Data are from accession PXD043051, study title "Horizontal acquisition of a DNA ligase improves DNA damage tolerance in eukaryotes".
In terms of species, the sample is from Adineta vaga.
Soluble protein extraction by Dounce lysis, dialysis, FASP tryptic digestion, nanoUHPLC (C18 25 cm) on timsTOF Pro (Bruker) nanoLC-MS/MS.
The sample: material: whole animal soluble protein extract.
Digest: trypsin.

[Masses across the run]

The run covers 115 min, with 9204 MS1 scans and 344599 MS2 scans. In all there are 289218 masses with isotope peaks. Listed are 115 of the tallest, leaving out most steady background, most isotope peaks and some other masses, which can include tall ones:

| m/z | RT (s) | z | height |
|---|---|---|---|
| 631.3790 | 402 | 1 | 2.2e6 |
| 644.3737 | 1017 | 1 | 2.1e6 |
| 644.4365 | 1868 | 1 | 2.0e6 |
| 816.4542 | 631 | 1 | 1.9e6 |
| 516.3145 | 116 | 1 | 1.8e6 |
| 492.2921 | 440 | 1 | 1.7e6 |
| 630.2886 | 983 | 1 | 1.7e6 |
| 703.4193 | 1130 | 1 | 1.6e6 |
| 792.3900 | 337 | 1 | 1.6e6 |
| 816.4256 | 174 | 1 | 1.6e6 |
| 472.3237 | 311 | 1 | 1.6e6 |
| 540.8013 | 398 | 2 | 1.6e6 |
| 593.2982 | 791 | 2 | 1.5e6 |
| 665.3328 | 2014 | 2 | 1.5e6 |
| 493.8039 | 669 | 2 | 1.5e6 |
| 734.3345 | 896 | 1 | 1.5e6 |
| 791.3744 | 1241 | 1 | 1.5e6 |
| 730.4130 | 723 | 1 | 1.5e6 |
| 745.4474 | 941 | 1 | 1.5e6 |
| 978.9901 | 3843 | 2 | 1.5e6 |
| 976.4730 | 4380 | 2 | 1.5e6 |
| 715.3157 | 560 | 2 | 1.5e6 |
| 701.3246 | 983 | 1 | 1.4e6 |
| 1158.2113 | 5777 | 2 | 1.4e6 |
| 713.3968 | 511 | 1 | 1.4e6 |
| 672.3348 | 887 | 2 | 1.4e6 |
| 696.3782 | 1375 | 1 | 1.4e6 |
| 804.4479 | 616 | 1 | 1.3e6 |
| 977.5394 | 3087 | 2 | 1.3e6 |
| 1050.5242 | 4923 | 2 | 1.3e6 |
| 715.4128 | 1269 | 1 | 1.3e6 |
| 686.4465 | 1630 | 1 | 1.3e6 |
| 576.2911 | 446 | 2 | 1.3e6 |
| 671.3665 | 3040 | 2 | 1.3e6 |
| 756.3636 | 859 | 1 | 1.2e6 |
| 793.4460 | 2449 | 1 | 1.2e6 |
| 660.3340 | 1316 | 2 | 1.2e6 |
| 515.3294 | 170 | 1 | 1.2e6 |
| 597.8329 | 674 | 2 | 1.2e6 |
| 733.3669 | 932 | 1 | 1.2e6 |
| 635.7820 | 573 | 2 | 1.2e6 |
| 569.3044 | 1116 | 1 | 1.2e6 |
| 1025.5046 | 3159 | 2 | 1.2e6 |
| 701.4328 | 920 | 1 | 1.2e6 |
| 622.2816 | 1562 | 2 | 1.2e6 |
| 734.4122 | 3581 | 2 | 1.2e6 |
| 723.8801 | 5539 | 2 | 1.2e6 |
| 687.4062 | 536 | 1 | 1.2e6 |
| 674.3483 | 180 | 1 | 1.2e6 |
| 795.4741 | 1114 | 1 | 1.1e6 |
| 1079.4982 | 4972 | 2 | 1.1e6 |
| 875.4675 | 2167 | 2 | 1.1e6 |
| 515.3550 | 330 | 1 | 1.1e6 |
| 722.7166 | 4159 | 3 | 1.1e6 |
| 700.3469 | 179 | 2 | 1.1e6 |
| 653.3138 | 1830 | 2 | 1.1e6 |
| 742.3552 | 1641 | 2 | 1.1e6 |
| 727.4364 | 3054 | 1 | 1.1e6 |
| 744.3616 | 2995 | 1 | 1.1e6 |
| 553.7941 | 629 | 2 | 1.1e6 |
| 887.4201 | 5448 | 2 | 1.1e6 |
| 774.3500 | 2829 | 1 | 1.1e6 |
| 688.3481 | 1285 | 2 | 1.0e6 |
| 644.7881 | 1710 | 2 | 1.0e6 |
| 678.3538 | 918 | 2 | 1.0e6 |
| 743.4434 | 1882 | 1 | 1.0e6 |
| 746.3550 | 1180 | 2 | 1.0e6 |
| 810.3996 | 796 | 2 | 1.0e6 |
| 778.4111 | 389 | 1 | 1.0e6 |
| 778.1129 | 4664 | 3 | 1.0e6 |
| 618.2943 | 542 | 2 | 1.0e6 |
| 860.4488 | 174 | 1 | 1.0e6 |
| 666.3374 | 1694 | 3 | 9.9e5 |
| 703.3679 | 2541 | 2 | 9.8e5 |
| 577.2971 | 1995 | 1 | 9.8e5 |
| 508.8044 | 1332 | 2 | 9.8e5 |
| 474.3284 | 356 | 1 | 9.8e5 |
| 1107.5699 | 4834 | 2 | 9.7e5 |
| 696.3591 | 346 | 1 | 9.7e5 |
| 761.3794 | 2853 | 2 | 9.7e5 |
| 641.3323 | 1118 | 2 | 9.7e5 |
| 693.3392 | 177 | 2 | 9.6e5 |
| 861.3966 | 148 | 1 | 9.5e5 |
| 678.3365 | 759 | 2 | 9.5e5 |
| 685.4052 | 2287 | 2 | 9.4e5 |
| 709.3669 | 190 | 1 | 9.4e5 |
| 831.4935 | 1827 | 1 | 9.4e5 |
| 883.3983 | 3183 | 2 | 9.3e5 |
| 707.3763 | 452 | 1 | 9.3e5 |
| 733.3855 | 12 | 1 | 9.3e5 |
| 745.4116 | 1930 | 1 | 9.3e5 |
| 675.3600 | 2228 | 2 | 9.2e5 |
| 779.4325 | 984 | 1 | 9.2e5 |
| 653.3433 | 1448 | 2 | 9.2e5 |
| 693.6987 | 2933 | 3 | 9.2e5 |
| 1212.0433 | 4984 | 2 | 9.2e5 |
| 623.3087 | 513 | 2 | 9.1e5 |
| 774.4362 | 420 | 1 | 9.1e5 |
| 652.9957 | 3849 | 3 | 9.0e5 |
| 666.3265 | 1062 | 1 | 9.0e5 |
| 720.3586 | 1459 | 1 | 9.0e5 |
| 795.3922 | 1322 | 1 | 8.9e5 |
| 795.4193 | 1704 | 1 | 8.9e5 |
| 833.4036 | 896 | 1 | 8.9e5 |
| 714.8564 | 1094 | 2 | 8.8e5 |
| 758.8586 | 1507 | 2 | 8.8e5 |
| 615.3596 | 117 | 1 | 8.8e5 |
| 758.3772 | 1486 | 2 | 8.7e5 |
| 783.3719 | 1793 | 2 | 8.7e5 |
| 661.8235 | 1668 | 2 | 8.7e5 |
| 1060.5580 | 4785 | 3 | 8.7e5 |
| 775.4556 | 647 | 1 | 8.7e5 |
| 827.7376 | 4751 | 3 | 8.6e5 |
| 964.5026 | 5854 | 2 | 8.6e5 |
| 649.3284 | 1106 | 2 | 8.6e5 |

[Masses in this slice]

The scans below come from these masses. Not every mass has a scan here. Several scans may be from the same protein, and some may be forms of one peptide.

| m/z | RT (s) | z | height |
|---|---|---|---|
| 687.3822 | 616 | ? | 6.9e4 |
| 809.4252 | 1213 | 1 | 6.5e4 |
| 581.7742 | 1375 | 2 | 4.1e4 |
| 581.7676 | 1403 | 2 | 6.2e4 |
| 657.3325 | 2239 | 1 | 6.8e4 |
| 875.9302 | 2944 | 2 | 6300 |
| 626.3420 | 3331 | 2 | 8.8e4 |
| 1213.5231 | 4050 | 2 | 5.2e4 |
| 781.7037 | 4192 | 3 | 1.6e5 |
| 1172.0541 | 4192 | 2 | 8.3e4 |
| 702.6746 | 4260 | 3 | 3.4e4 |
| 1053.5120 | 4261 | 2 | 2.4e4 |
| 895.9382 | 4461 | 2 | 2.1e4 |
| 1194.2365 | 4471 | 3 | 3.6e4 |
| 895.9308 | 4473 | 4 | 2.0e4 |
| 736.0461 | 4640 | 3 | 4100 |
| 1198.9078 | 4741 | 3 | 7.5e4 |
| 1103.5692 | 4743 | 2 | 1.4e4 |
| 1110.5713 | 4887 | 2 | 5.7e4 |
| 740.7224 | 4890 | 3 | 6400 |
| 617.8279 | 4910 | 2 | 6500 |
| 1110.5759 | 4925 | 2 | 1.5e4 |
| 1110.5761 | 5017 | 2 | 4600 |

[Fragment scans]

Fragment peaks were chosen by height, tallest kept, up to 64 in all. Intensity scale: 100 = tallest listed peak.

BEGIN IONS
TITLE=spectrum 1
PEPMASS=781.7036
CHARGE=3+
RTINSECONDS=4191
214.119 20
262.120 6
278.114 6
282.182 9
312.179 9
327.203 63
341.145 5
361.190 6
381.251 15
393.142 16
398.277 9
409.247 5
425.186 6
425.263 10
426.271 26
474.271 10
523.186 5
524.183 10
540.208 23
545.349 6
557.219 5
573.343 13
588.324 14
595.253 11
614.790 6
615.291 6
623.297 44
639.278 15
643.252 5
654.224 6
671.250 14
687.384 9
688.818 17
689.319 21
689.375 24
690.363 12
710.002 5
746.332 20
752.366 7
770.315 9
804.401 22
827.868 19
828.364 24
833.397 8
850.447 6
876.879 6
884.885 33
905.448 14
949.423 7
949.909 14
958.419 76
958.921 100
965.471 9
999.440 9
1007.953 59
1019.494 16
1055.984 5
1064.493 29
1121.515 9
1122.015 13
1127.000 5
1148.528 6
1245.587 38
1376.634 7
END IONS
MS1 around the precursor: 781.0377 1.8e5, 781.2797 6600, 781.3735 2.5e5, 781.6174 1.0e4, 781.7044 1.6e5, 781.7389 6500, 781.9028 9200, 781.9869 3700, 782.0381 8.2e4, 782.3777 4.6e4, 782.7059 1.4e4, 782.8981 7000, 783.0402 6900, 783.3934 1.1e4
Rank 1: VNIVFNYDMPEDTDTYLHR selected as M+1 99%
From: a variant or close relative of RNA helicase (EDS130_LOCUS20557, A0A814PXX2, Adineta ricciae)
Annotation:
ion	m/z
b2	214.119
FN internal	262.120
NY internal	278.114
y2	312.179
b3	327.203
VFN internal	361.190
NYD internal	393.142
a4	398.277
b4-NH3	409.247
FNY internal	425.186
y3	425.263
b4	426.271
NIVF internal	474.271
NYDM internal	524.183
FNYD internal	540.208
a5	545.349
b5	573.343
y4	588.324
y10-H2O++	614.790
y10-H2O++ iso1	615.291
b6	687.384
y5	689.375
y6	804.401
y13++	828.364
b7	850.447
y7	905.448
y15-H2O++	949.909
y15++	958.921
b8	965.471
y16-H2O++	999.440
y17-H2O++	1055.984
y18++	1122.015

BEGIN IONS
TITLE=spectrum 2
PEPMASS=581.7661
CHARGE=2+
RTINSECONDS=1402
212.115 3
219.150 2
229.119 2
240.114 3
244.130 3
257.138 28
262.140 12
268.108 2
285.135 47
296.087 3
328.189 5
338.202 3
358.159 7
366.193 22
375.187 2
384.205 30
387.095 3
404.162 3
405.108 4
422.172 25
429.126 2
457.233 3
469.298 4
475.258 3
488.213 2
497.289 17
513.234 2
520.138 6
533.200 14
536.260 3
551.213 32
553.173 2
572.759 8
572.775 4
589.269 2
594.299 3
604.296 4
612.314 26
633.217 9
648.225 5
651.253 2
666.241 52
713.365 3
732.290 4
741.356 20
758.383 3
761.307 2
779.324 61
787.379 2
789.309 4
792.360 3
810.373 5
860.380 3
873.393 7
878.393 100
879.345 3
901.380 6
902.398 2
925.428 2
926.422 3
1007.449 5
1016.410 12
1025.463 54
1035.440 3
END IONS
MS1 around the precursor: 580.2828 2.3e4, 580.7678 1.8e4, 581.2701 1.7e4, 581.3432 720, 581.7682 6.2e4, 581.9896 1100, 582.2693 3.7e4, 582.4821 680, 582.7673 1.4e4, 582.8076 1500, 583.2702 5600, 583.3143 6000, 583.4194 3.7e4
Rank 1: HFVIDEC[Carbamidomethyl]DK 75% / another sequence or form 25%
Annotation:
ion	m/z
ID internal	229.119
y2-H2O	244.130
a2	257.138
y2	262.140
b2	285.135
VID internal	328.189
IDE internal	358.159
b3-H2O	366.193
b3	384.205
DEC[Carbamidomethyl]-H2O internal	387.095
y3-H2O	404.162
DEC[Carbamidomethyl] internal	405.108
y3	422.172
VIDE internal	457.233
FVID internal	475.258
b4	497.289
y8++	513.234
DEC[Carbamidomethyl]D internal	520.138
y4-H2O	533.200
y4	551.213
precursor-H2O++	572.759
b5-H2O	594.299
b5	612.314
y5-H2O	648.225
y5	666.241
a6	713.365
b6	741.356
y6-H2O	761.307
y6	779.324
y7-H2O	860.380
a7	873.393
y7	878.393
b7	901.380
y8-H2O	1007.449
b8	1016.410
y8	1025.463

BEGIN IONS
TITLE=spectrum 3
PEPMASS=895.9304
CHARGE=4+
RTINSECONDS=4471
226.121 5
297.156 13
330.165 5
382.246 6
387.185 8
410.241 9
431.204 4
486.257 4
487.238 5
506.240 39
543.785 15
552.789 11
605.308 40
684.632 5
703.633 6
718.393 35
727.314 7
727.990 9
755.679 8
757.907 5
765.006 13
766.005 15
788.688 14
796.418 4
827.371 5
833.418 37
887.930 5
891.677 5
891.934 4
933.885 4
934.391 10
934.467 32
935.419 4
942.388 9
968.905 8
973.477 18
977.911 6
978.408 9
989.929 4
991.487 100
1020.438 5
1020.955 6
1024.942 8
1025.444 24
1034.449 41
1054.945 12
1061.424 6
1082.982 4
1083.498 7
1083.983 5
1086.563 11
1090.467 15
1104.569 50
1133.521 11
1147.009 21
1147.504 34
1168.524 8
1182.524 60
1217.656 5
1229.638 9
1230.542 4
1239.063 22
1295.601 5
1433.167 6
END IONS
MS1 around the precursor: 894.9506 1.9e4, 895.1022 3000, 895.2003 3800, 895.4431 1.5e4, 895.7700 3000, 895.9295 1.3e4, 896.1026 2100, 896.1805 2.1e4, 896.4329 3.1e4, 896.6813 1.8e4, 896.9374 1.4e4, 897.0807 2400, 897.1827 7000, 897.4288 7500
Rank 1: AIMDC[Carbamidomethyl]GFEHPSEVQHESIPQAILGTDIVC[Carbamidomethyl]QAK 85% / AIM[Oxidation]DC[Carbamidomethyl]GFEHPSEVQHEAIPQAILGTDIVC[Carbamidomethyl]QAK 5%
From: RNA helicase (EDS130_LOCUS20557, A0A814PXX2, Adineta ricciae)
Annotation for the leading candidate:
ion	m/z
PQ internal	226.121
PQA internal	297.156
ESI internal	330.165
LGTD internal	387.185
IPQA internal	410.241
y9-H2O++	487.238
y4	506.240
y10-H2O++	543.785
y10++	552.789
y5	605.308
y6	718.393
b20+++	765.006
b21+++	788.688
y7	833.418
precursor-NH3++++	891.677
precursor-NH3++++ iso1	891.934
b16++	934.391
y8	934.467
b17-H2O++	968.905
y9-H2O	973.477
b17++	977.911
b17++ iso1	978.408
y9	991.487
b18-H2O++	1025.444
b18++	1034.449
b9	1061.424
b19++	1082.982
y10-H2O	1086.563
y10	1104.569
b20++	1147.009
b20++ iso1	1147.504
b21++	1182.524
y11	1217.656
b22-NH3++	1230.542
b22++	1239.063
b23++	1295.601

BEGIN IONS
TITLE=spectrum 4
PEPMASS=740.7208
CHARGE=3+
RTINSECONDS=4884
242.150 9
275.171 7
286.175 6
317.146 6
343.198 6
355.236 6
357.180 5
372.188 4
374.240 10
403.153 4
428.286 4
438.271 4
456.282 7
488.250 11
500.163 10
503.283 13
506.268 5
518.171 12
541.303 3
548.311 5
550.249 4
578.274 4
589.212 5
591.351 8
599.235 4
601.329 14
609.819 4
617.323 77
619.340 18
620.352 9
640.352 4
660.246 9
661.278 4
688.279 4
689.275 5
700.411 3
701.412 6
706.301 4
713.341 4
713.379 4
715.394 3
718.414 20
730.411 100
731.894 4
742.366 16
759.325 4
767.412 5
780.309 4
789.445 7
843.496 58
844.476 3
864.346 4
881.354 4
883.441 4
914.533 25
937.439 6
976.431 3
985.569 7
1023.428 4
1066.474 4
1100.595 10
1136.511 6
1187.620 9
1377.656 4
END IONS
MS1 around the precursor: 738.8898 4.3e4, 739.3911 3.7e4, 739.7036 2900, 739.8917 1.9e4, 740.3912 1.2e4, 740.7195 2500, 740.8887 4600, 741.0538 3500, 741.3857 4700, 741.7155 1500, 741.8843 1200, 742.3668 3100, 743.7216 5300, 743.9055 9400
Rank 1: no peptide assigned

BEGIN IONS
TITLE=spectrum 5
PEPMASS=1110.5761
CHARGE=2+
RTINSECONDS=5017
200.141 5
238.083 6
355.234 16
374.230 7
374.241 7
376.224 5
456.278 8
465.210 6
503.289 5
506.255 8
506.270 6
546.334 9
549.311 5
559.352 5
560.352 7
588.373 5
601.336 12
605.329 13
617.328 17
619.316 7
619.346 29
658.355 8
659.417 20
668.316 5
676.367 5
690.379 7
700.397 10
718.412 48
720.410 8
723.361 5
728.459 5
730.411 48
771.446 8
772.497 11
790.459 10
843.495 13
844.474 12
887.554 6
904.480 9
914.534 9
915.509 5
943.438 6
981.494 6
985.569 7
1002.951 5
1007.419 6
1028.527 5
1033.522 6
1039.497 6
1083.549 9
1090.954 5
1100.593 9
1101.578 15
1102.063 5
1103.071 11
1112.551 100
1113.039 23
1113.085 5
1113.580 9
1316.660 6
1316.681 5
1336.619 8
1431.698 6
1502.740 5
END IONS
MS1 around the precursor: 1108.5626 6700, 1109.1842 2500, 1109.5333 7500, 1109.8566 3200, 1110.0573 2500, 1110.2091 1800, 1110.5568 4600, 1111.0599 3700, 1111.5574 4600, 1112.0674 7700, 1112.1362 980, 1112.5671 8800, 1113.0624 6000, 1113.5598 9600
Rank 1: unassigned

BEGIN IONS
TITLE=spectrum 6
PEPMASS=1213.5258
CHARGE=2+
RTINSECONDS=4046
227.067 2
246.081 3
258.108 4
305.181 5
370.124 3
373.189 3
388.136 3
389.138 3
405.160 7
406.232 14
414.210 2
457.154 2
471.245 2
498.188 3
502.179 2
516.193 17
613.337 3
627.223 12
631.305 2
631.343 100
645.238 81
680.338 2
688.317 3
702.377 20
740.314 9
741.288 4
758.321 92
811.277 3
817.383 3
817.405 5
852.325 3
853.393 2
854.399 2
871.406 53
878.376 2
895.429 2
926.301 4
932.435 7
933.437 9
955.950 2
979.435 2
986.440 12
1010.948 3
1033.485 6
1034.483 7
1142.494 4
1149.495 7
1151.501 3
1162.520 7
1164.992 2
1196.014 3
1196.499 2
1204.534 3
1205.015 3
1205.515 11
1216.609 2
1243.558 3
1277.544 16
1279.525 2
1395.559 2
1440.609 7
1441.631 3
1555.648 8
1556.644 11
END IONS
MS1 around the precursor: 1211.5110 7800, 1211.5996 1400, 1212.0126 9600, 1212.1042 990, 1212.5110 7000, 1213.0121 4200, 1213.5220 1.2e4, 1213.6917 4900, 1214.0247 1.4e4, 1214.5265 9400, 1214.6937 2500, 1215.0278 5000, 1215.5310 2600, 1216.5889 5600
Rank 1: [Acetyl]-TDEQELLDYDETDDAPQTGTK 99%
From: a variant or close relative of RNA helicase (EDS130_LOCUS20557, A0A814PXX2, Adineta ricciae)
Annotation:
ion	m/z
EQ internal	258.108
y3	305.181
b3-H2O	370.124
b3	388.136
y4	406.232
ELLD internal	471.245
b4-H2O	498.188
DEQE internal	502.179
b4	516.193
y6-H2O	613.337
b5-H2O	627.223
y6	631.343
b5	645.238
y7	702.377
b6-H2O	740.314
b6-NH3	741.288
b6	758.321
y8	817.405
b7-H2O	853.393
b7-H2O iso1	854.399
b7	871.406
y9	932.435
b8	986.440
y18-H2O++	1010.948
y10	1033.485
y10 iso1	1034.483
b9	1149.495
y11	1162.520
precursor-H2O++	1204.534
precursor-NH3++	1205.015
y12	1277.544
y13	1440.609
y14	1555.648
y14 iso1	1556.644

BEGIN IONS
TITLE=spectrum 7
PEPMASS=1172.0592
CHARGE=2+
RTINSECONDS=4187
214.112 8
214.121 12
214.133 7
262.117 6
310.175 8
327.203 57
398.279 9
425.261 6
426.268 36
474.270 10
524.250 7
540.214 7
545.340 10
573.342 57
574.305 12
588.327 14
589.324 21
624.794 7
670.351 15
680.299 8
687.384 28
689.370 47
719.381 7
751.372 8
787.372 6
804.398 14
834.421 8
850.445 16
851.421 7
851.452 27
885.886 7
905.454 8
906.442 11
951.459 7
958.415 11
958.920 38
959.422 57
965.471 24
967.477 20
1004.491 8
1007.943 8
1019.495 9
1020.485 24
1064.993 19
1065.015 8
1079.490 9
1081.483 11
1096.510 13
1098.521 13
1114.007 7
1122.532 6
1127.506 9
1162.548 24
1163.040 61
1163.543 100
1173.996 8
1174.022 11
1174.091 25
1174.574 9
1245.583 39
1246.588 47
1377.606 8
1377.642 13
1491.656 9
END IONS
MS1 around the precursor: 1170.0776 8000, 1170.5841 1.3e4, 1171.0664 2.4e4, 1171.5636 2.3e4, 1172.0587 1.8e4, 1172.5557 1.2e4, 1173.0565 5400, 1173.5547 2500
Rank 1: VNIVFNYDMPEDTDTYLHR selected as M+1 90%
From: a variant or close relative of RNA helicase (EDS130_LOCUS20557, A0A814PXX2, Adineta ricciae)
Annotation:
ion	m/z
b2	214.121
FN internal	262.117
b3-NH3	310.175
b3	327.203
a4	398.279
y3	425.261
b4	426.268
NIVF internal	474.270
VFNY internal	524.250
FNYD internal	540.214
b5	573.342
y4	588.327
b6-NH3	670.351
y11-H2O++	680.299
b6	687.384
y5	689.370
y6-NH3	787.372
y6	804.398
b7	850.445
b7 iso1	851.452
y7	905.454
y15++	958.920
y15++ iso1	959.422
b8	965.471
y8	1020.485
y17++	1064.993
b9-NH3	1079.490
b9	1096.510
precursor-H2O++	1162.548
precursor-NH3++	1163.040
precursor-NH3++ iso1	1163.543
y10	1246.588
y11	1377.606

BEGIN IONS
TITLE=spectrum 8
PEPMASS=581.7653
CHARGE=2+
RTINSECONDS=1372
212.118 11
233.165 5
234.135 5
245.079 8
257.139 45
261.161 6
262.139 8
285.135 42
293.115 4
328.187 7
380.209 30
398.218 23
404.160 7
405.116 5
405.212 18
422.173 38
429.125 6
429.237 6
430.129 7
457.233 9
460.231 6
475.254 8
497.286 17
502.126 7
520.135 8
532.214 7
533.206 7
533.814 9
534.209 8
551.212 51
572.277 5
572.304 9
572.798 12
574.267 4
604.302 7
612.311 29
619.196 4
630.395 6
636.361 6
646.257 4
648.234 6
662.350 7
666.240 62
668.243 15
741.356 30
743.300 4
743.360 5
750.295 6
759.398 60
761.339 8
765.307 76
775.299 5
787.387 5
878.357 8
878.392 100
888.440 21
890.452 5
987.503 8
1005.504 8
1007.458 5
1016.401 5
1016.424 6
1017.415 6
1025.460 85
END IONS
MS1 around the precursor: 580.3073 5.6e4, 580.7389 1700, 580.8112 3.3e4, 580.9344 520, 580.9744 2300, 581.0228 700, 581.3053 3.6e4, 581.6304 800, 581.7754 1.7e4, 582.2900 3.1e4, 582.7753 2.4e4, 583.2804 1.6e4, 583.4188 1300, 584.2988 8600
Rank 1: HFIVDEC[Carbamidomethyl]DK 99%
From: a variant or close relative of RNA helicase (EDS130_LOCUS20557, A0A814PXX2, Adineta ricciae)
Annotation:
ion	m/z
FI-CO internal	233.165
a2	257.139
FI internal	261.161
y2	262.139
b2	285.135
IVD internal	328.187
b3-H2O	380.209
b3	398.218
y3-H2O	404.160
y3	422.173
FIVD internal	475.254
b4	497.286
DEC[Carbamidomethyl]D internal	520.135
y4-H2O	533.206
y4	551.212
b5	612.311
y5-H2O	648.234
y5	666.240
b6	741.356
y6	765.307
y7	878.392
y8-H2O	1007.458
y8	1025.460

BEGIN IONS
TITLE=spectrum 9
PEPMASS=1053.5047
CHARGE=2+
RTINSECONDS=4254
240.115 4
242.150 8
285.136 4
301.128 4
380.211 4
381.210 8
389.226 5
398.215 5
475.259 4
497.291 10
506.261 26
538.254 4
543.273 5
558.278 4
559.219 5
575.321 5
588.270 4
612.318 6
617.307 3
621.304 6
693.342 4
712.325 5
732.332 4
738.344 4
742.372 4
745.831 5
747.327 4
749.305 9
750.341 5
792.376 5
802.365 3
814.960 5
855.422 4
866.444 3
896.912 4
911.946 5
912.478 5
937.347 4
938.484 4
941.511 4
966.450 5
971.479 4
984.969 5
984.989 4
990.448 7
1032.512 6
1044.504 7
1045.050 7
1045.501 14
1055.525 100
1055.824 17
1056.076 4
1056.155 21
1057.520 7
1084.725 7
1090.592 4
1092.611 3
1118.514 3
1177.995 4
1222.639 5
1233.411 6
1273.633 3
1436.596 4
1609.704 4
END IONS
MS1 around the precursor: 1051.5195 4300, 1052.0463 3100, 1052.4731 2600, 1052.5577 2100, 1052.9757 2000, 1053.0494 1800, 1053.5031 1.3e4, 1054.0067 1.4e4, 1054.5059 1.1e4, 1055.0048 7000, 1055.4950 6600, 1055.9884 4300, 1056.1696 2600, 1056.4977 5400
Compared with scan 8, the neutral mass is about 943.48 Da heavier. Recurring here: that scan's b2, b3, b4 and b5. Shifted by that mass: that scan's y5 to 1609.704 (y13 here).
Rank 1: HFIVDEC[Carbamidomethyl]DKVLESLDMR 99%
From: a variant or close relative of RNA helicase (EDS130_LOCUS20557, A0A814PXX2, Adineta ricciae)
Annotation:
ion	m/z
b2	285.136
b3-H2O	380.211
b3	398.215
b4	497.291
b5	612.318
y5	621.304
y6-H2O	732.332
y6	750.341
b16++	966.450
y16++	984.969
precursor-H2O++	1044.504
y9	1090.592
y13	1609.704

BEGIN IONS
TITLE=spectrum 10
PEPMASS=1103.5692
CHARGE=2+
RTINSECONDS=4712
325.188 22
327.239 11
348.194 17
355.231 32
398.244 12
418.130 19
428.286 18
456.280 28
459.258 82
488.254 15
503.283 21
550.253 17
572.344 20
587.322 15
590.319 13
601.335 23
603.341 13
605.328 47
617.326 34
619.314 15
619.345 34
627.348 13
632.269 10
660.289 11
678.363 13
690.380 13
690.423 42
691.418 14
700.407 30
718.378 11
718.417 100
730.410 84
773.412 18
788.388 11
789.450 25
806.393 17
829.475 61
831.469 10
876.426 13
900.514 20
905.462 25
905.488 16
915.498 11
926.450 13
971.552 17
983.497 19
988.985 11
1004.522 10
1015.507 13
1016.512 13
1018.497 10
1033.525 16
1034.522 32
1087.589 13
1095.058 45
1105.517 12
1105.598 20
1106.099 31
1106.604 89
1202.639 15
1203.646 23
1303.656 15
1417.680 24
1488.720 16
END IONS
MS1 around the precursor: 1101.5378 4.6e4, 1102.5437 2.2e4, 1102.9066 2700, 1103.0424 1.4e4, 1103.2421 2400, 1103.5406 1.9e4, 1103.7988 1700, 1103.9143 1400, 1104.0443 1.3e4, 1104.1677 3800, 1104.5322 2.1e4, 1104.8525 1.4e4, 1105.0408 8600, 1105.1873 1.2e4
Rank 1: GLAITYVADESDAAVLNEVQK 99%
From: a variant or close relative of RNA helicase (EDS130_LOCUS20557, A0A814PXX2, Adineta ricciae)
Annotation:
ion	m/z
a4	327.239
b4	355.231
a5	428.286
b5	456.280
y4	503.283
b6-H2O	601.335
y5	617.326
b6	619.345
a7	690.423
b7-H2O	700.407
b7	718.417
y6	730.410
b8	789.450
y7	829.475
y8	900.514
y17++	926.450
y9	971.552
b10-H2O	1015.507
b10-H2O iso1	1016.512
b10	1033.525
precursor-NH3++	1095.058
y13	1417.680
y14	1488.720

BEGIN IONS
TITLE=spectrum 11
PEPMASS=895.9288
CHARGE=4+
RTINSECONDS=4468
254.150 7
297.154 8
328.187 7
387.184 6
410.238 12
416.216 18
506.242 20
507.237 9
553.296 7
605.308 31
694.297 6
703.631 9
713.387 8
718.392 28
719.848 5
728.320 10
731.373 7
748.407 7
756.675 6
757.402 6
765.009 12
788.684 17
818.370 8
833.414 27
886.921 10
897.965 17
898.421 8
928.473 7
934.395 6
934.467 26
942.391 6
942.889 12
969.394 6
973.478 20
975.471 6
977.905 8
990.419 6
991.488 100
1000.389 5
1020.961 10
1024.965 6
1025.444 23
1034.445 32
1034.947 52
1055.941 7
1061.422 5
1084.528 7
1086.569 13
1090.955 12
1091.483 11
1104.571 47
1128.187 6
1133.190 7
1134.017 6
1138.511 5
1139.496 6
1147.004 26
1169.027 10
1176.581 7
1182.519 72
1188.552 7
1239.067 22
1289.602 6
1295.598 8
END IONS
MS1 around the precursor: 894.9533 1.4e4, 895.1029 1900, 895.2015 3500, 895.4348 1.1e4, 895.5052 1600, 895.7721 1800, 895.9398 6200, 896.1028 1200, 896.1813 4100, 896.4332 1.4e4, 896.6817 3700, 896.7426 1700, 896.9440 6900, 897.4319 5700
Same precursor as scan 3 and at about the same time. Shared peaks include that scan's b23++, y4, y5, y6, y7, y8, y9 and y10.
Rank 1: AIMDC[Carbamidomethyl]GFEHPSEVQHESIPQAILGTDIVC[Carbamidomethyl]QAK 90%
From: RNA helicase (EDS130_LOCUS20557, A0A814PXX2, Adineta ricciae)
Annotation:
ion	m/z
PQA internal	297.154
DIV internal	328.187
IPQA internal	410.238
y4	506.242
y5	605.308
y6	718.392
y14-H2O++	748.407
y14++	757.402
b20+++	765.009
b21+++	788.684
y7	833.414
b16++	934.395
y8	934.467
b17-NH3++	969.394
y9-H2O	973.478
b17++	977.905
y9	991.488
b18-H2O++	1025.444
b18++	1034.445
b18++ iso1	1034.947
b9	1061.422
y10-H2O	1086.569
y10	1104.571
b20++	1147.004
b21++	1182.519
b22++	1239.067
b23++	1295.598

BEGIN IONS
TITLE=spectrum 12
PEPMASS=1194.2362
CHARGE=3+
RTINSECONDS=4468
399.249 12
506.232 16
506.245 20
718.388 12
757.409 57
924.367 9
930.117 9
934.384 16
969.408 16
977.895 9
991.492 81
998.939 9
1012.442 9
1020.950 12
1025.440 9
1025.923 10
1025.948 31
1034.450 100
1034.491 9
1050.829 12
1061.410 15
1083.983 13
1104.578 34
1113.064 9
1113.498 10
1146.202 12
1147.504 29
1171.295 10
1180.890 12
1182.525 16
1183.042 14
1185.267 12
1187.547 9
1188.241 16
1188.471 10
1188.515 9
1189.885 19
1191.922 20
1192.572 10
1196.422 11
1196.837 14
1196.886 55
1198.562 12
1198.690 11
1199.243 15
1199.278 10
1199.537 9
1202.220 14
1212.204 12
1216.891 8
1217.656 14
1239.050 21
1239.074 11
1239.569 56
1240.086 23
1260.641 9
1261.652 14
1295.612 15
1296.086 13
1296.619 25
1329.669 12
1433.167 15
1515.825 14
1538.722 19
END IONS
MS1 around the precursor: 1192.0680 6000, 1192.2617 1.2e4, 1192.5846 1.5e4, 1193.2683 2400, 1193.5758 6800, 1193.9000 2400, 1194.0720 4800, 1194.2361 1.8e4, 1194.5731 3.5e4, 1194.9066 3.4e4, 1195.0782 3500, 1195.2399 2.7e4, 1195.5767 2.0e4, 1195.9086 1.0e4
The same neutral mass as scan 11, at another charge and at about the same time. The peaks in common include scan 11's b21++, b22++, b23++, y4, y6, y9, y10 and y14++.
Rank 1: AIMDC[Carbamidomethyl]GFEHPSEVQHESIPQAILGTDIVC[Carbamidomethyl]QAK 90%
From: RNA helicase (EDS130_LOCUS20557, A0A814PXX2, Adineta ricciae)
Annotation:
ion	m/z
y4	506.245
y6	718.388
y14++	757.409
b8	924.367
b16++	934.384
b17-NH3++	969.408
b17++	977.895
y9	991.492
b18-H2O++	1025.440
b18-NH3++	1025.923
b18++	1034.450
b9	1061.410
y10	1104.578
b21++	1182.525
precursor-H2O+++	1188.241
y11	1217.656
b22++	1239.074
y23++	1260.641
b23++	1295.612

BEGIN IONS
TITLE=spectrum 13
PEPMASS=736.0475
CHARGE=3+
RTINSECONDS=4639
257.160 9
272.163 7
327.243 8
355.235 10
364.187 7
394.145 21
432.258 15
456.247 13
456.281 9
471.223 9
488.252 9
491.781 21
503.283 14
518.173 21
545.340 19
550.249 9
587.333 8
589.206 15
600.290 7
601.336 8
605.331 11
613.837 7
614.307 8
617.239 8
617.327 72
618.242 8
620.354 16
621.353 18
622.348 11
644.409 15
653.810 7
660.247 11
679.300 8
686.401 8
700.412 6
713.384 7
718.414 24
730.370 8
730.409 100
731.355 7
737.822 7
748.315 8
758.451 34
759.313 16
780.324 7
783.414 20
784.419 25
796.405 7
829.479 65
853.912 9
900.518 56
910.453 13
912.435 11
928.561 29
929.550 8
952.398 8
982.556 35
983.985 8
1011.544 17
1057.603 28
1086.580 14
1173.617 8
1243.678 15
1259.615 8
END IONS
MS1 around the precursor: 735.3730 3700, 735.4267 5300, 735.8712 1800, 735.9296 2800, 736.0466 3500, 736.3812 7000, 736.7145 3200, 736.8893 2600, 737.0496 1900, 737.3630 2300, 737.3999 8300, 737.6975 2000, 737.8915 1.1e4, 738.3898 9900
The same neutral mass as scan 10, in a different charge state. The peaks in common include that scan's b4, b5, b7, y4, y5, y6, y7 and y8.
Rank 1: GLAITYVADESDAAVLNEVQK 99%
From: a variant or close relative of RNA helicase (EDS130_LOCUS20557, A0A814PXX2, Adineta ricciae)
Annotation:
ion	m/z
y2-H2O	257.160
b4	355.235
TYV internal	364.187
VLNE internal	456.247
b5	456.281
NEVQ internal	471.223
y4	503.283
b6-H2O	601.336
y5	617.327
y6-NH3	713.384
b7	718.414
precursor-NH3+++	730.370
y6	730.409
y7	829.479
y8	900.518
y10	1086.580
y11	1173.617

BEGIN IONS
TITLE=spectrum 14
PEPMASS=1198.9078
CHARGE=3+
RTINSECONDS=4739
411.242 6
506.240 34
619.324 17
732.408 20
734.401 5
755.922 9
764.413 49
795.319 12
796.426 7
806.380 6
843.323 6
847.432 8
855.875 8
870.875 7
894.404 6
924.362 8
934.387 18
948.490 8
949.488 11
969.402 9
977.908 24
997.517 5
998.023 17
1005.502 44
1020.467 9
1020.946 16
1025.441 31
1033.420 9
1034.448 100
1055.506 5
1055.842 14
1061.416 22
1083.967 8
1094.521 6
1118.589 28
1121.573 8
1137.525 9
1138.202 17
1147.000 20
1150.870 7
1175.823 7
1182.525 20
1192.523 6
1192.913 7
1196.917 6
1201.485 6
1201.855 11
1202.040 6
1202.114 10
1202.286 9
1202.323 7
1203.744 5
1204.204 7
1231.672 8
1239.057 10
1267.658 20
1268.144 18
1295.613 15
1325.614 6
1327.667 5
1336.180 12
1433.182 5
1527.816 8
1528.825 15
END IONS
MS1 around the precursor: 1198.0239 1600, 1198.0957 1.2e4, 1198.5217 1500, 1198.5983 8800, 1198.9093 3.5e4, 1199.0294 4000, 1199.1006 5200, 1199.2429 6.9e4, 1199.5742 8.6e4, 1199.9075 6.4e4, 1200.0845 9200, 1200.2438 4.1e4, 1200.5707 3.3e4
Rank 1: AIMDC[Carbamidomethyl]GFEHPSEVQHESIPQAILGTDIVC[Propionamide]QAK 35% / another sequence or form 65%
From: RNA helicase (EDS130_LOCUS20557, A0A814PXX2, Adineta ricciae), if the peptide is right
Annotation:
ion	m/z
y5	619.324
y6	732.408
y14++	764.413
b7	795.319
y7	847.432
b8	924.362
b16++	934.387
y8	948.490
b17-NH3++	969.402
b17++	977.908
y18++	997.517
y9	1005.502
b18-H2O++	1025.441
a9	1033.420
b18++	1034.448
b9	1061.416
y10	1118.589
b20++	1147.000
b21++	1182.525
precursor-H2O+++	1192.913
y11	1231.672
b22++	1239.057
y23++	1267.658
b23++	1295.613
y24-NH3++	1327.667
y24++	1336.180
y14	1527.816

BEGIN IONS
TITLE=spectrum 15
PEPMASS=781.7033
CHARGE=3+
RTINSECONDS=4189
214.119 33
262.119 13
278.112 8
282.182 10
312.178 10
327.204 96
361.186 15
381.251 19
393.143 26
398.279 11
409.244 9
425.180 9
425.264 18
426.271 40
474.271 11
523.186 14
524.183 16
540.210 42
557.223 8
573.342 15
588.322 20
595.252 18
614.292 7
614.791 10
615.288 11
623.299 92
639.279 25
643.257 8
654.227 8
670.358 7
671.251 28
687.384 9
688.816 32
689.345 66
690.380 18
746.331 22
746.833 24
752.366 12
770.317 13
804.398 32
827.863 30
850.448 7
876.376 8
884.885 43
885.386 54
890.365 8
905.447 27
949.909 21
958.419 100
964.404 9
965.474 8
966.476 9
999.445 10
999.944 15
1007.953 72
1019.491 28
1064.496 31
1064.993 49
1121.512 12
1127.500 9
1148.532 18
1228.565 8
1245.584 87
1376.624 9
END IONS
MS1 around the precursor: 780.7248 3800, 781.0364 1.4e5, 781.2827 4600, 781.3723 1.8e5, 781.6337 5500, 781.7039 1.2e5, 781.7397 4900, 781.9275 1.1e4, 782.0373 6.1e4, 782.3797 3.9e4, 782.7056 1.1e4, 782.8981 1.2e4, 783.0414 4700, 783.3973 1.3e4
Rank 1: VNIVFNYDMPEDTDTYLHR selected as M+1 99%
From: a variant or close relative of RNA helicase (EDS130_LOCUS20557, A0A814PXX2, Adineta ricciae)
Annotation:
ion	m/z
b2	214.119
y2	312.178
b3	327.204
VFN internal	361.186
NYD internal	393.143
a4	398.279
b4-NH3	409.244
FNY internal	425.180
y3	425.264
b4	426.271
NIVF internal	474.271
NYDM internal	524.183
FNYD internal	540.210
b5	573.342
y4	588.322
y10-H2O++	614.791
y10-H2O++ iso1	615.288
b6-NH3	670.358
b6	687.384
y12++	746.833
y6	804.398
b7	850.448
y14-H2O++	876.376
y14++	885.386
y7	905.447
y15-H2O++	949.909
b8	965.474
b8 iso1	966.476
y16-H2O++	999.445
y16-NH3++	999.944
y17++	1064.993
y10-H2O	1228.565

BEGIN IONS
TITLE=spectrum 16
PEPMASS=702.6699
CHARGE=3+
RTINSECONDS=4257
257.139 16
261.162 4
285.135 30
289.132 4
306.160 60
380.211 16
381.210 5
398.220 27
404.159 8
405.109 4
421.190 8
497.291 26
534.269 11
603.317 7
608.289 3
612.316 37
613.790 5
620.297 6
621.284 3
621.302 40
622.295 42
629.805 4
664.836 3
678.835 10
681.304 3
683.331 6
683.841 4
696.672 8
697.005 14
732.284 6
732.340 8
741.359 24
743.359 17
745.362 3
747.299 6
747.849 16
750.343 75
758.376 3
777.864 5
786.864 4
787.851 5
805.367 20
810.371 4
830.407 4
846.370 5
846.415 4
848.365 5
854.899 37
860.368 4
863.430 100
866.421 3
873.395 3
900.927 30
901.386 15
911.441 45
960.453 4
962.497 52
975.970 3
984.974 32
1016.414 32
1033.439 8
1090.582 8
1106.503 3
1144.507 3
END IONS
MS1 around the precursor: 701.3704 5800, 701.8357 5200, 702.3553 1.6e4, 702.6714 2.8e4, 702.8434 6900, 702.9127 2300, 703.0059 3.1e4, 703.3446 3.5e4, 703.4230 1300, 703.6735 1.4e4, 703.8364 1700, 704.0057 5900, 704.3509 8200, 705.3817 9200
The same neutral mass as scan 9, in a different charge state and at about the same time. Shared peaks include scan 9's b2, b3, b4, b5, y5, y6, y9 and y16++.
Rank 1: HFIVDEC[Carbamidomethyl]DKVLESLDMR 99%
From: a variant or close relative of RNA helicase (EDS130_LOCUS20557, A0A814PXX2, Adineta ricciae)
Annotation:
ion	m/z
a2	257.139
FI internal	261.162
b2	285.135
y2-NH3	289.132
y2	306.160
b3-H2O	380.211
b3	398.220
y3-NH3	404.159
DEC[Carbamidomethyl] internal	405.109
y3	421.190
b4	497.291
y4	534.269
y10++	603.317
b5	612.316
y5	621.302
b10++	622.295
b11++	678.835
y11++	683.331
precursor-H2O+++	696.672
precursor-NH3+++	697.005
y6-H2O	732.340
b6	741.359
b12++	743.359
y12++	747.849
y6	750.343
b13-H2O++	777.864
b13++	786.864
y13++	805.367
y7-NH3	846.415
y14++	854.899
y7	863.430
a7	873.395
b15++	900.927
b7	901.386
y15++	911.441
y8	962.497
y16-H2O++	975.970
y16++	984.974
b8	1016.414
y9	1090.582
b9	1144.507

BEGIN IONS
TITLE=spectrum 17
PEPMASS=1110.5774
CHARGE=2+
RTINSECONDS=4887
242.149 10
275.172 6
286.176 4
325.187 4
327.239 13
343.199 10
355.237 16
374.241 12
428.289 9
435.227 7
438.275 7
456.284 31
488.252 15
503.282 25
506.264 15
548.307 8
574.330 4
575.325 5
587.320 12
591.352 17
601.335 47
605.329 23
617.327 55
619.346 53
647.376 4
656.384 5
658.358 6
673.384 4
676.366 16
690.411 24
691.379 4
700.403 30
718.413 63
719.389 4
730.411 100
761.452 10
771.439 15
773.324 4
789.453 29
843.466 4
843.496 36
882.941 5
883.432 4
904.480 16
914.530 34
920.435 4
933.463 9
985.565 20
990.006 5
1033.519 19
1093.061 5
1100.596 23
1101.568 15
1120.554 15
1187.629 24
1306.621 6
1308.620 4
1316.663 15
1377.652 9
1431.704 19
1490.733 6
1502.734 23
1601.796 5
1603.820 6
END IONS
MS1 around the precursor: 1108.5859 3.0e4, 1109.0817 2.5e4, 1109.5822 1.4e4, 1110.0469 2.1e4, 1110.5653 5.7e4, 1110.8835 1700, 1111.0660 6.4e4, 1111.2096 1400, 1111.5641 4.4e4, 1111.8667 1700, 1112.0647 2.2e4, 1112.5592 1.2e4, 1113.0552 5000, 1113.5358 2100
Rank 1: no peptide assigned

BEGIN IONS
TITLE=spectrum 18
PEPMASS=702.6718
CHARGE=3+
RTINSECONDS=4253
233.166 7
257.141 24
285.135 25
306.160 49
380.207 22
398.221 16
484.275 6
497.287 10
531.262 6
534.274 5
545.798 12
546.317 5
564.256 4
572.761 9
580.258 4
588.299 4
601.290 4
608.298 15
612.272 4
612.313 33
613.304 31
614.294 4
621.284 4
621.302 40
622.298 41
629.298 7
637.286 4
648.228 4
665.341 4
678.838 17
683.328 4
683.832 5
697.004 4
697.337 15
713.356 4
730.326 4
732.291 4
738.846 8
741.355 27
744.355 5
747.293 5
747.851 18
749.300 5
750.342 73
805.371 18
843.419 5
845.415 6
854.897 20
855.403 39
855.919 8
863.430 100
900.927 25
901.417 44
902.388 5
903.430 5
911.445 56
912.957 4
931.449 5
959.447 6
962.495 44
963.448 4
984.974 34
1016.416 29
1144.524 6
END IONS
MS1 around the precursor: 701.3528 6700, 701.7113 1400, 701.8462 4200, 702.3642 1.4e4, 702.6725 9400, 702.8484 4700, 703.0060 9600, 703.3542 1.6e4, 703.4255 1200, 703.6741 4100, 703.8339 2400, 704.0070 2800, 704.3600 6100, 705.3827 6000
The same neutral mass as scan 9, at another charge and at about the same time. The peaks in common include that scan's b2, b3, b4, b5, y5, y6 and y16++.
Rank 1: HFIVDEC[Carbamidomethyl]DKVLESLDMR 99%
From: a variant or close relative of RNA helicase (EDS130_LOCUS20557, A0A814PXX2, Adineta ricciae)
Annotation:
ion	m/z
a2	257.141
b2	285.135
y2	306.160
b3-H2O	380.207
b3	398.221
b4	497.287
y4	534.274
y9++	545.798
b9-NH3++	564.256
b9++	572.761
b5	612.313
y5	621.302
b10++	622.298
b11++	678.838
y11++	683.328
y11++ iso1	683.832
precursor-NH3+++	697.004
y12-H2O++	738.846
b6	741.355
y12++	747.851
y6	750.342
y13++	805.371
b14++	843.419
y7-H2O	845.415
y14++	854.897
y14++ iso1	855.403
y7	863.430
b15++	900.927
y15++	911.445
y8	962.495
y16++	984.974
b8	1016.416
b9	1144.524

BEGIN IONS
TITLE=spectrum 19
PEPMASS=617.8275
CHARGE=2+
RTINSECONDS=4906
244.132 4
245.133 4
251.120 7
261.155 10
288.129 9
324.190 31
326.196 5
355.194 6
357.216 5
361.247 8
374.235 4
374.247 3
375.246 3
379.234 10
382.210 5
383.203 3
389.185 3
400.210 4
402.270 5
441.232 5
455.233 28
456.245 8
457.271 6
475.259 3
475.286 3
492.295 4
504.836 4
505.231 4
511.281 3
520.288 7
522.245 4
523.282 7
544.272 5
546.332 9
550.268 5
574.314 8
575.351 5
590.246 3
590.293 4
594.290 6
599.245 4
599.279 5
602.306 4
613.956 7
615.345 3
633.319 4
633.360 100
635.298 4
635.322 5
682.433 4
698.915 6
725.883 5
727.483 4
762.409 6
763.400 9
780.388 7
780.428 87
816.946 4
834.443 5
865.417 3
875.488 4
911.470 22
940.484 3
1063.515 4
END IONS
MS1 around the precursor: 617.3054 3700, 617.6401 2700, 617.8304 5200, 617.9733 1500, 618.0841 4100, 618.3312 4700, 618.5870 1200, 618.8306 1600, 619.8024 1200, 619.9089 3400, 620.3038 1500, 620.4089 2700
Rank 1: [Gln->pyro-Glu]-QVLMFSATLNK 99%
From: a variant or close relative of RNA helicase (EDS130_LOCUS20557, A0A814PXX2, Adineta ricciae)
Annotation:
ion	m/z
y2-NH3	244.132
LM internal	245.133
y2	261.155
b3	324.190
y3-NH3	357.216
y3	374.235
y7-NH3++	382.210
b4	455.233
y8++	456.245
y4-H2O	457.271
y4	475.286
y5	546.332
b5	602.306
y6-H2O	615.345
y6	633.360
y7-H2O	762.409
y7-NH3	763.400
y7	780.428
y8	911.470

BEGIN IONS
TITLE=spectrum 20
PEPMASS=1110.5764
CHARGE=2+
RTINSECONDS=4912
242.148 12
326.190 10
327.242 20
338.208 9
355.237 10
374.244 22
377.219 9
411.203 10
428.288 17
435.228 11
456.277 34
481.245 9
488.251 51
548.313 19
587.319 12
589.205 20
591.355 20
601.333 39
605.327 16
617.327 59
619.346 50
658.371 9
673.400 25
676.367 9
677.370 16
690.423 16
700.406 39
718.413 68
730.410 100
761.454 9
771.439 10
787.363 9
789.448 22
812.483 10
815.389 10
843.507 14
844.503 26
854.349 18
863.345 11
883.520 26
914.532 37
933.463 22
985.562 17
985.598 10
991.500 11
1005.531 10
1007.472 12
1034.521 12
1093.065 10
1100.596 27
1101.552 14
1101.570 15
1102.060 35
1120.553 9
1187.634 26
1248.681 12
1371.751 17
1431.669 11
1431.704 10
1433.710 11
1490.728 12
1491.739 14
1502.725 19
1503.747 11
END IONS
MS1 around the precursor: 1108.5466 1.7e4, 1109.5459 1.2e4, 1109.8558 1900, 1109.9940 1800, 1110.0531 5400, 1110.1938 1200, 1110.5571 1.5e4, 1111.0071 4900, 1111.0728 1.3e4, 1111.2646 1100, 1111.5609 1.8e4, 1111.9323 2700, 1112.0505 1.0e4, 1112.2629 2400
Rank 1: no reliable match

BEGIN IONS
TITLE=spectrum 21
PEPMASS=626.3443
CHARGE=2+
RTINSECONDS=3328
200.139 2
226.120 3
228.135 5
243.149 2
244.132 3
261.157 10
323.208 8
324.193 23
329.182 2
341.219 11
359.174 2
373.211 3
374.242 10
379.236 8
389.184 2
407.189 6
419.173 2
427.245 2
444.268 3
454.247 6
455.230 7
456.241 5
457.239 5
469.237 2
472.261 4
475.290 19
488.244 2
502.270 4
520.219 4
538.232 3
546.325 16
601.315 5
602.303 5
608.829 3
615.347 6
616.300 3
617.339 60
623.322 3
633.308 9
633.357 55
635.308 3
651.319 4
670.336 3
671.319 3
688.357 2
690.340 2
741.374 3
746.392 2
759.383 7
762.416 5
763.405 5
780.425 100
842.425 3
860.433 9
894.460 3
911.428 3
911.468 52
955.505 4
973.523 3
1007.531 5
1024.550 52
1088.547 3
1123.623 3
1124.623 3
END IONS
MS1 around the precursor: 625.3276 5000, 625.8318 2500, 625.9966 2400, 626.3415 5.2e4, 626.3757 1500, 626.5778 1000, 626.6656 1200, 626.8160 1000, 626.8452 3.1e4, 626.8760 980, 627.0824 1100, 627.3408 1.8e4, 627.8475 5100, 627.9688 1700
Relative to scan 19, this peptide measures about 17.03 Da heavier. Shared peaks include scan 19's y2, y3, y4, y5, y6, y7, y8 and y8++. Moved by the same mass: that scan's b3 to 341.219, b4 to 472.261.
Rank 1: QVLMFSATLNK 99%
From: a variant or close relative of RNA helicase (EDS130_LOCUS20557, A0A814PXX2, Adineta ricciae)
Annotation:
ion	m/z
a2	200.139
b2	228.135
y2-NH3	244.132
y2	261.157
b3-H2O	323.208
b3-NH3	324.193
TLN internal	329.182
b3	341.219
SATL internal	373.211
y3	374.242
a4	444.268
b4-H2O	454.247
b4-NH3	455.230
y8++	456.241
b4	472.261
y4	475.290
y5	546.325
b5-H2O	601.315
b5-NH3	602.303
y6-H2O	615.347
precursor-H2O++	617.339
y6	633.357
b6-H2O	688.357
b7-H2O	759.383
y7-H2O	762.416
y7-NH3	763.405
y7	780.425
b8-H2O	860.433
y8	911.468
b9-H2O	973.523
y9-NH3	1007.531
y9	1024.550
b10-NH3	1088.547
y10	1123.623
y10 iso1	1124.623

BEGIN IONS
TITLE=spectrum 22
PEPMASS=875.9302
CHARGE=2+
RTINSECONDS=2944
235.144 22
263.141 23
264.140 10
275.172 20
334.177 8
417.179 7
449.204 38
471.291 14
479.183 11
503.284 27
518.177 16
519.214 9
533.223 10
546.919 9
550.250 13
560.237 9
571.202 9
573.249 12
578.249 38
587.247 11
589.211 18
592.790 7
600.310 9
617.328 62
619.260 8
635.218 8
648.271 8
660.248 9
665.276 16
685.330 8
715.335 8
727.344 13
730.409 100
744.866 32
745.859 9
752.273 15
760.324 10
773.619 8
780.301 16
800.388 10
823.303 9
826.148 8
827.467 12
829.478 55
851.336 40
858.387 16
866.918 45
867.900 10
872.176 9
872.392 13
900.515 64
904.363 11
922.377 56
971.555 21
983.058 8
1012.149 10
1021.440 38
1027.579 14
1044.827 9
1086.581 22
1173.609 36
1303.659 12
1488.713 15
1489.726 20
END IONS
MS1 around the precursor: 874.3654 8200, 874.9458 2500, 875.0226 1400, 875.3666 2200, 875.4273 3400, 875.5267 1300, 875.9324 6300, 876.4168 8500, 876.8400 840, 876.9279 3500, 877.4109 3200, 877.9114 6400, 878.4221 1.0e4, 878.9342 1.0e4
Compared with scan 13, the neutral mass is about 455.27 Da lighter. Shared peaks include that scan's y4, y5, y6, y7, y8, y10 and y11. Shifted by that mass: that scan's b7 to 263.141 (b2 here).
Rank 1: YVADESDAAVLNEVQK 99%
From: a variant or close relative of RNA helicase (EDS130_LOCUS20557, A0A814PXX2, Adineta ricciae)
Annotation:
ion	m/z
a2	235.144
b2	263.141
y2	275.172
b3	334.177
b4	449.204
y4	503.284
a5	550.250
b5-H2O	560.237
b5	578.249
y5-NH3	600.310
y5	617.328
b6	665.276
y6	730.409
y14++	744.866
b7	780.301
y7	829.478
b8	851.336
precursor-H2O++	866.918
y8	900.515
b9-H2O	904.363
b9	922.377
y9	971.555
b10	1021.440
y10	1086.581
y11	1173.609
y14	1488.713
y14 iso1	1489.726

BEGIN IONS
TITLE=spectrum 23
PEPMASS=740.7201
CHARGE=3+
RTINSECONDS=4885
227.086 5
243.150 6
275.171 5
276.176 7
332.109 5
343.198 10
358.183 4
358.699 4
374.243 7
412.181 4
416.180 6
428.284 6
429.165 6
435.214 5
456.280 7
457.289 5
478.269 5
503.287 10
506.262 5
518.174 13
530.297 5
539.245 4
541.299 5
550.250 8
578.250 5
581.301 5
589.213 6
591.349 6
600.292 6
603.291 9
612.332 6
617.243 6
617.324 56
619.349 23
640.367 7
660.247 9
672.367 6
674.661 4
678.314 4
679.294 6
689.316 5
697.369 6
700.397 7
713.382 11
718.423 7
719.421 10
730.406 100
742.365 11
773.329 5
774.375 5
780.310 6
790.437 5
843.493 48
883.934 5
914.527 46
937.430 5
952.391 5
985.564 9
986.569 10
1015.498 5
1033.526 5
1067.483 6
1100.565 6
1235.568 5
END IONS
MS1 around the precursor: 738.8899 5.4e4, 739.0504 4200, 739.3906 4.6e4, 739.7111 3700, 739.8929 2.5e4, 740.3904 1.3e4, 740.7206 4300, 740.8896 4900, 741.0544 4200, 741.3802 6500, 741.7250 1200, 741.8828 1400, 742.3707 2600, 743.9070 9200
Rank 1: unassigned

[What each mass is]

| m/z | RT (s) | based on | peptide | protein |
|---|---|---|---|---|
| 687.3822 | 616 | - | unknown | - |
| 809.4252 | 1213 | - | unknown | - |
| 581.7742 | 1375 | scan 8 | HFIVDEC[Carbamidomethyl]DK | a variant or close relative of RNA helicase (A0A814PXX2) |
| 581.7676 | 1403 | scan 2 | HFVIDEC[Carbamidomethyl]DK (uncertain) | - |
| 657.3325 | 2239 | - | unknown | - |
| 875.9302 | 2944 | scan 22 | YVADESDAAVLNEVQK | a variant or close relative of RNA helicase (A0A814PXX2) |
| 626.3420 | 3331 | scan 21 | QVLMFSATLNK | a variant or close relative of RNA helicase (A0A814PXX2) |
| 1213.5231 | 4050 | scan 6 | [Acetyl]-TDEQELLDYDETDDAPQTGTK | a variant or close relative of RNA helicase (A0A814PXX2) |
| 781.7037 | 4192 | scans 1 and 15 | VNIVFNYDMPEDTDTYLHR selected as M+1 | a variant or close relative of RNA helicase (A0A814PXX2) |
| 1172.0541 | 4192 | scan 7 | VNIVFNYDMPEDTDTYLHR selected as M+1 | a variant or close relative of RNA helicase (A0A814PXX2) |
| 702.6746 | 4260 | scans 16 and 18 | HFIVDEC[Carbamidomethyl]DKVLESLDMR | a variant or close relative of RNA helicase (A0A814PXX2) |
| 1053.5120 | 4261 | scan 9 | HFIVDEC[Carbamidomethyl]DKVLESLDMR | a variant or close relative of RNA helicase (A0A814PXX2) |
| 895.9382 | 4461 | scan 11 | AIMDC[Carbamidomethyl]GFEHPSEVQHESIPQAILGTDIVC[Carbamidomethyl]QAK | RNA helicase (A0A814PXX2) |
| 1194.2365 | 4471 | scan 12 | AIMDC[Carbamidomethyl]GFEHPSEVQHESIPQAILGTDIVC[Carbamidomethyl]QAK | RNA helicase (A0A814PXX2) |
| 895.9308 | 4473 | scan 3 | AIMDC[Carbamidomethyl]GFEHPSEVQHESIPQAILGTDIVC[Carbamidomethyl]QAK | RNA helicase (A0A814PXX2) |
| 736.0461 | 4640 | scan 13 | GLAITYVADESDAAVLNEVQK | a variant or close relative of RNA helicase (A0A814PXX2) |
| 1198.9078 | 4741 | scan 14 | AIMDC[Carbamidomethyl]GFEHPSEVQHESIPQAILGTDIVC[Propionamide]QAK (only a guess) | RNA helicase (A0A814PXX2), if the peptide is right |
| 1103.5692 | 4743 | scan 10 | GLAITYVADESDAAVLNEVQK | a variant or close relative of RNA helicase (A0A814PXX2) |
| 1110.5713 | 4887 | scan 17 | unknown | - |
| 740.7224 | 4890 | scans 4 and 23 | unknown | - |
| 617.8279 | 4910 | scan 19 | [Gln->pyro-Glu]-QVLMFSATLNK | a variant or close relative of RNA helicase (A0A814PXX2) |
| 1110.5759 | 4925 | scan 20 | unknown | - |
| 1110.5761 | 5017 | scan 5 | unknown | - |

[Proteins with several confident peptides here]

- Scans 1, 3, 6, 7, 8, 9, 10, 11, 12, 13, 15, 16, 18, 19, 21 and 22: 8 peptides of RNA helicase (EDS130_LOCUS20557, A0A814PXX2, Adineta ricciae) or of its close relatives. Scan 14 may belong here too.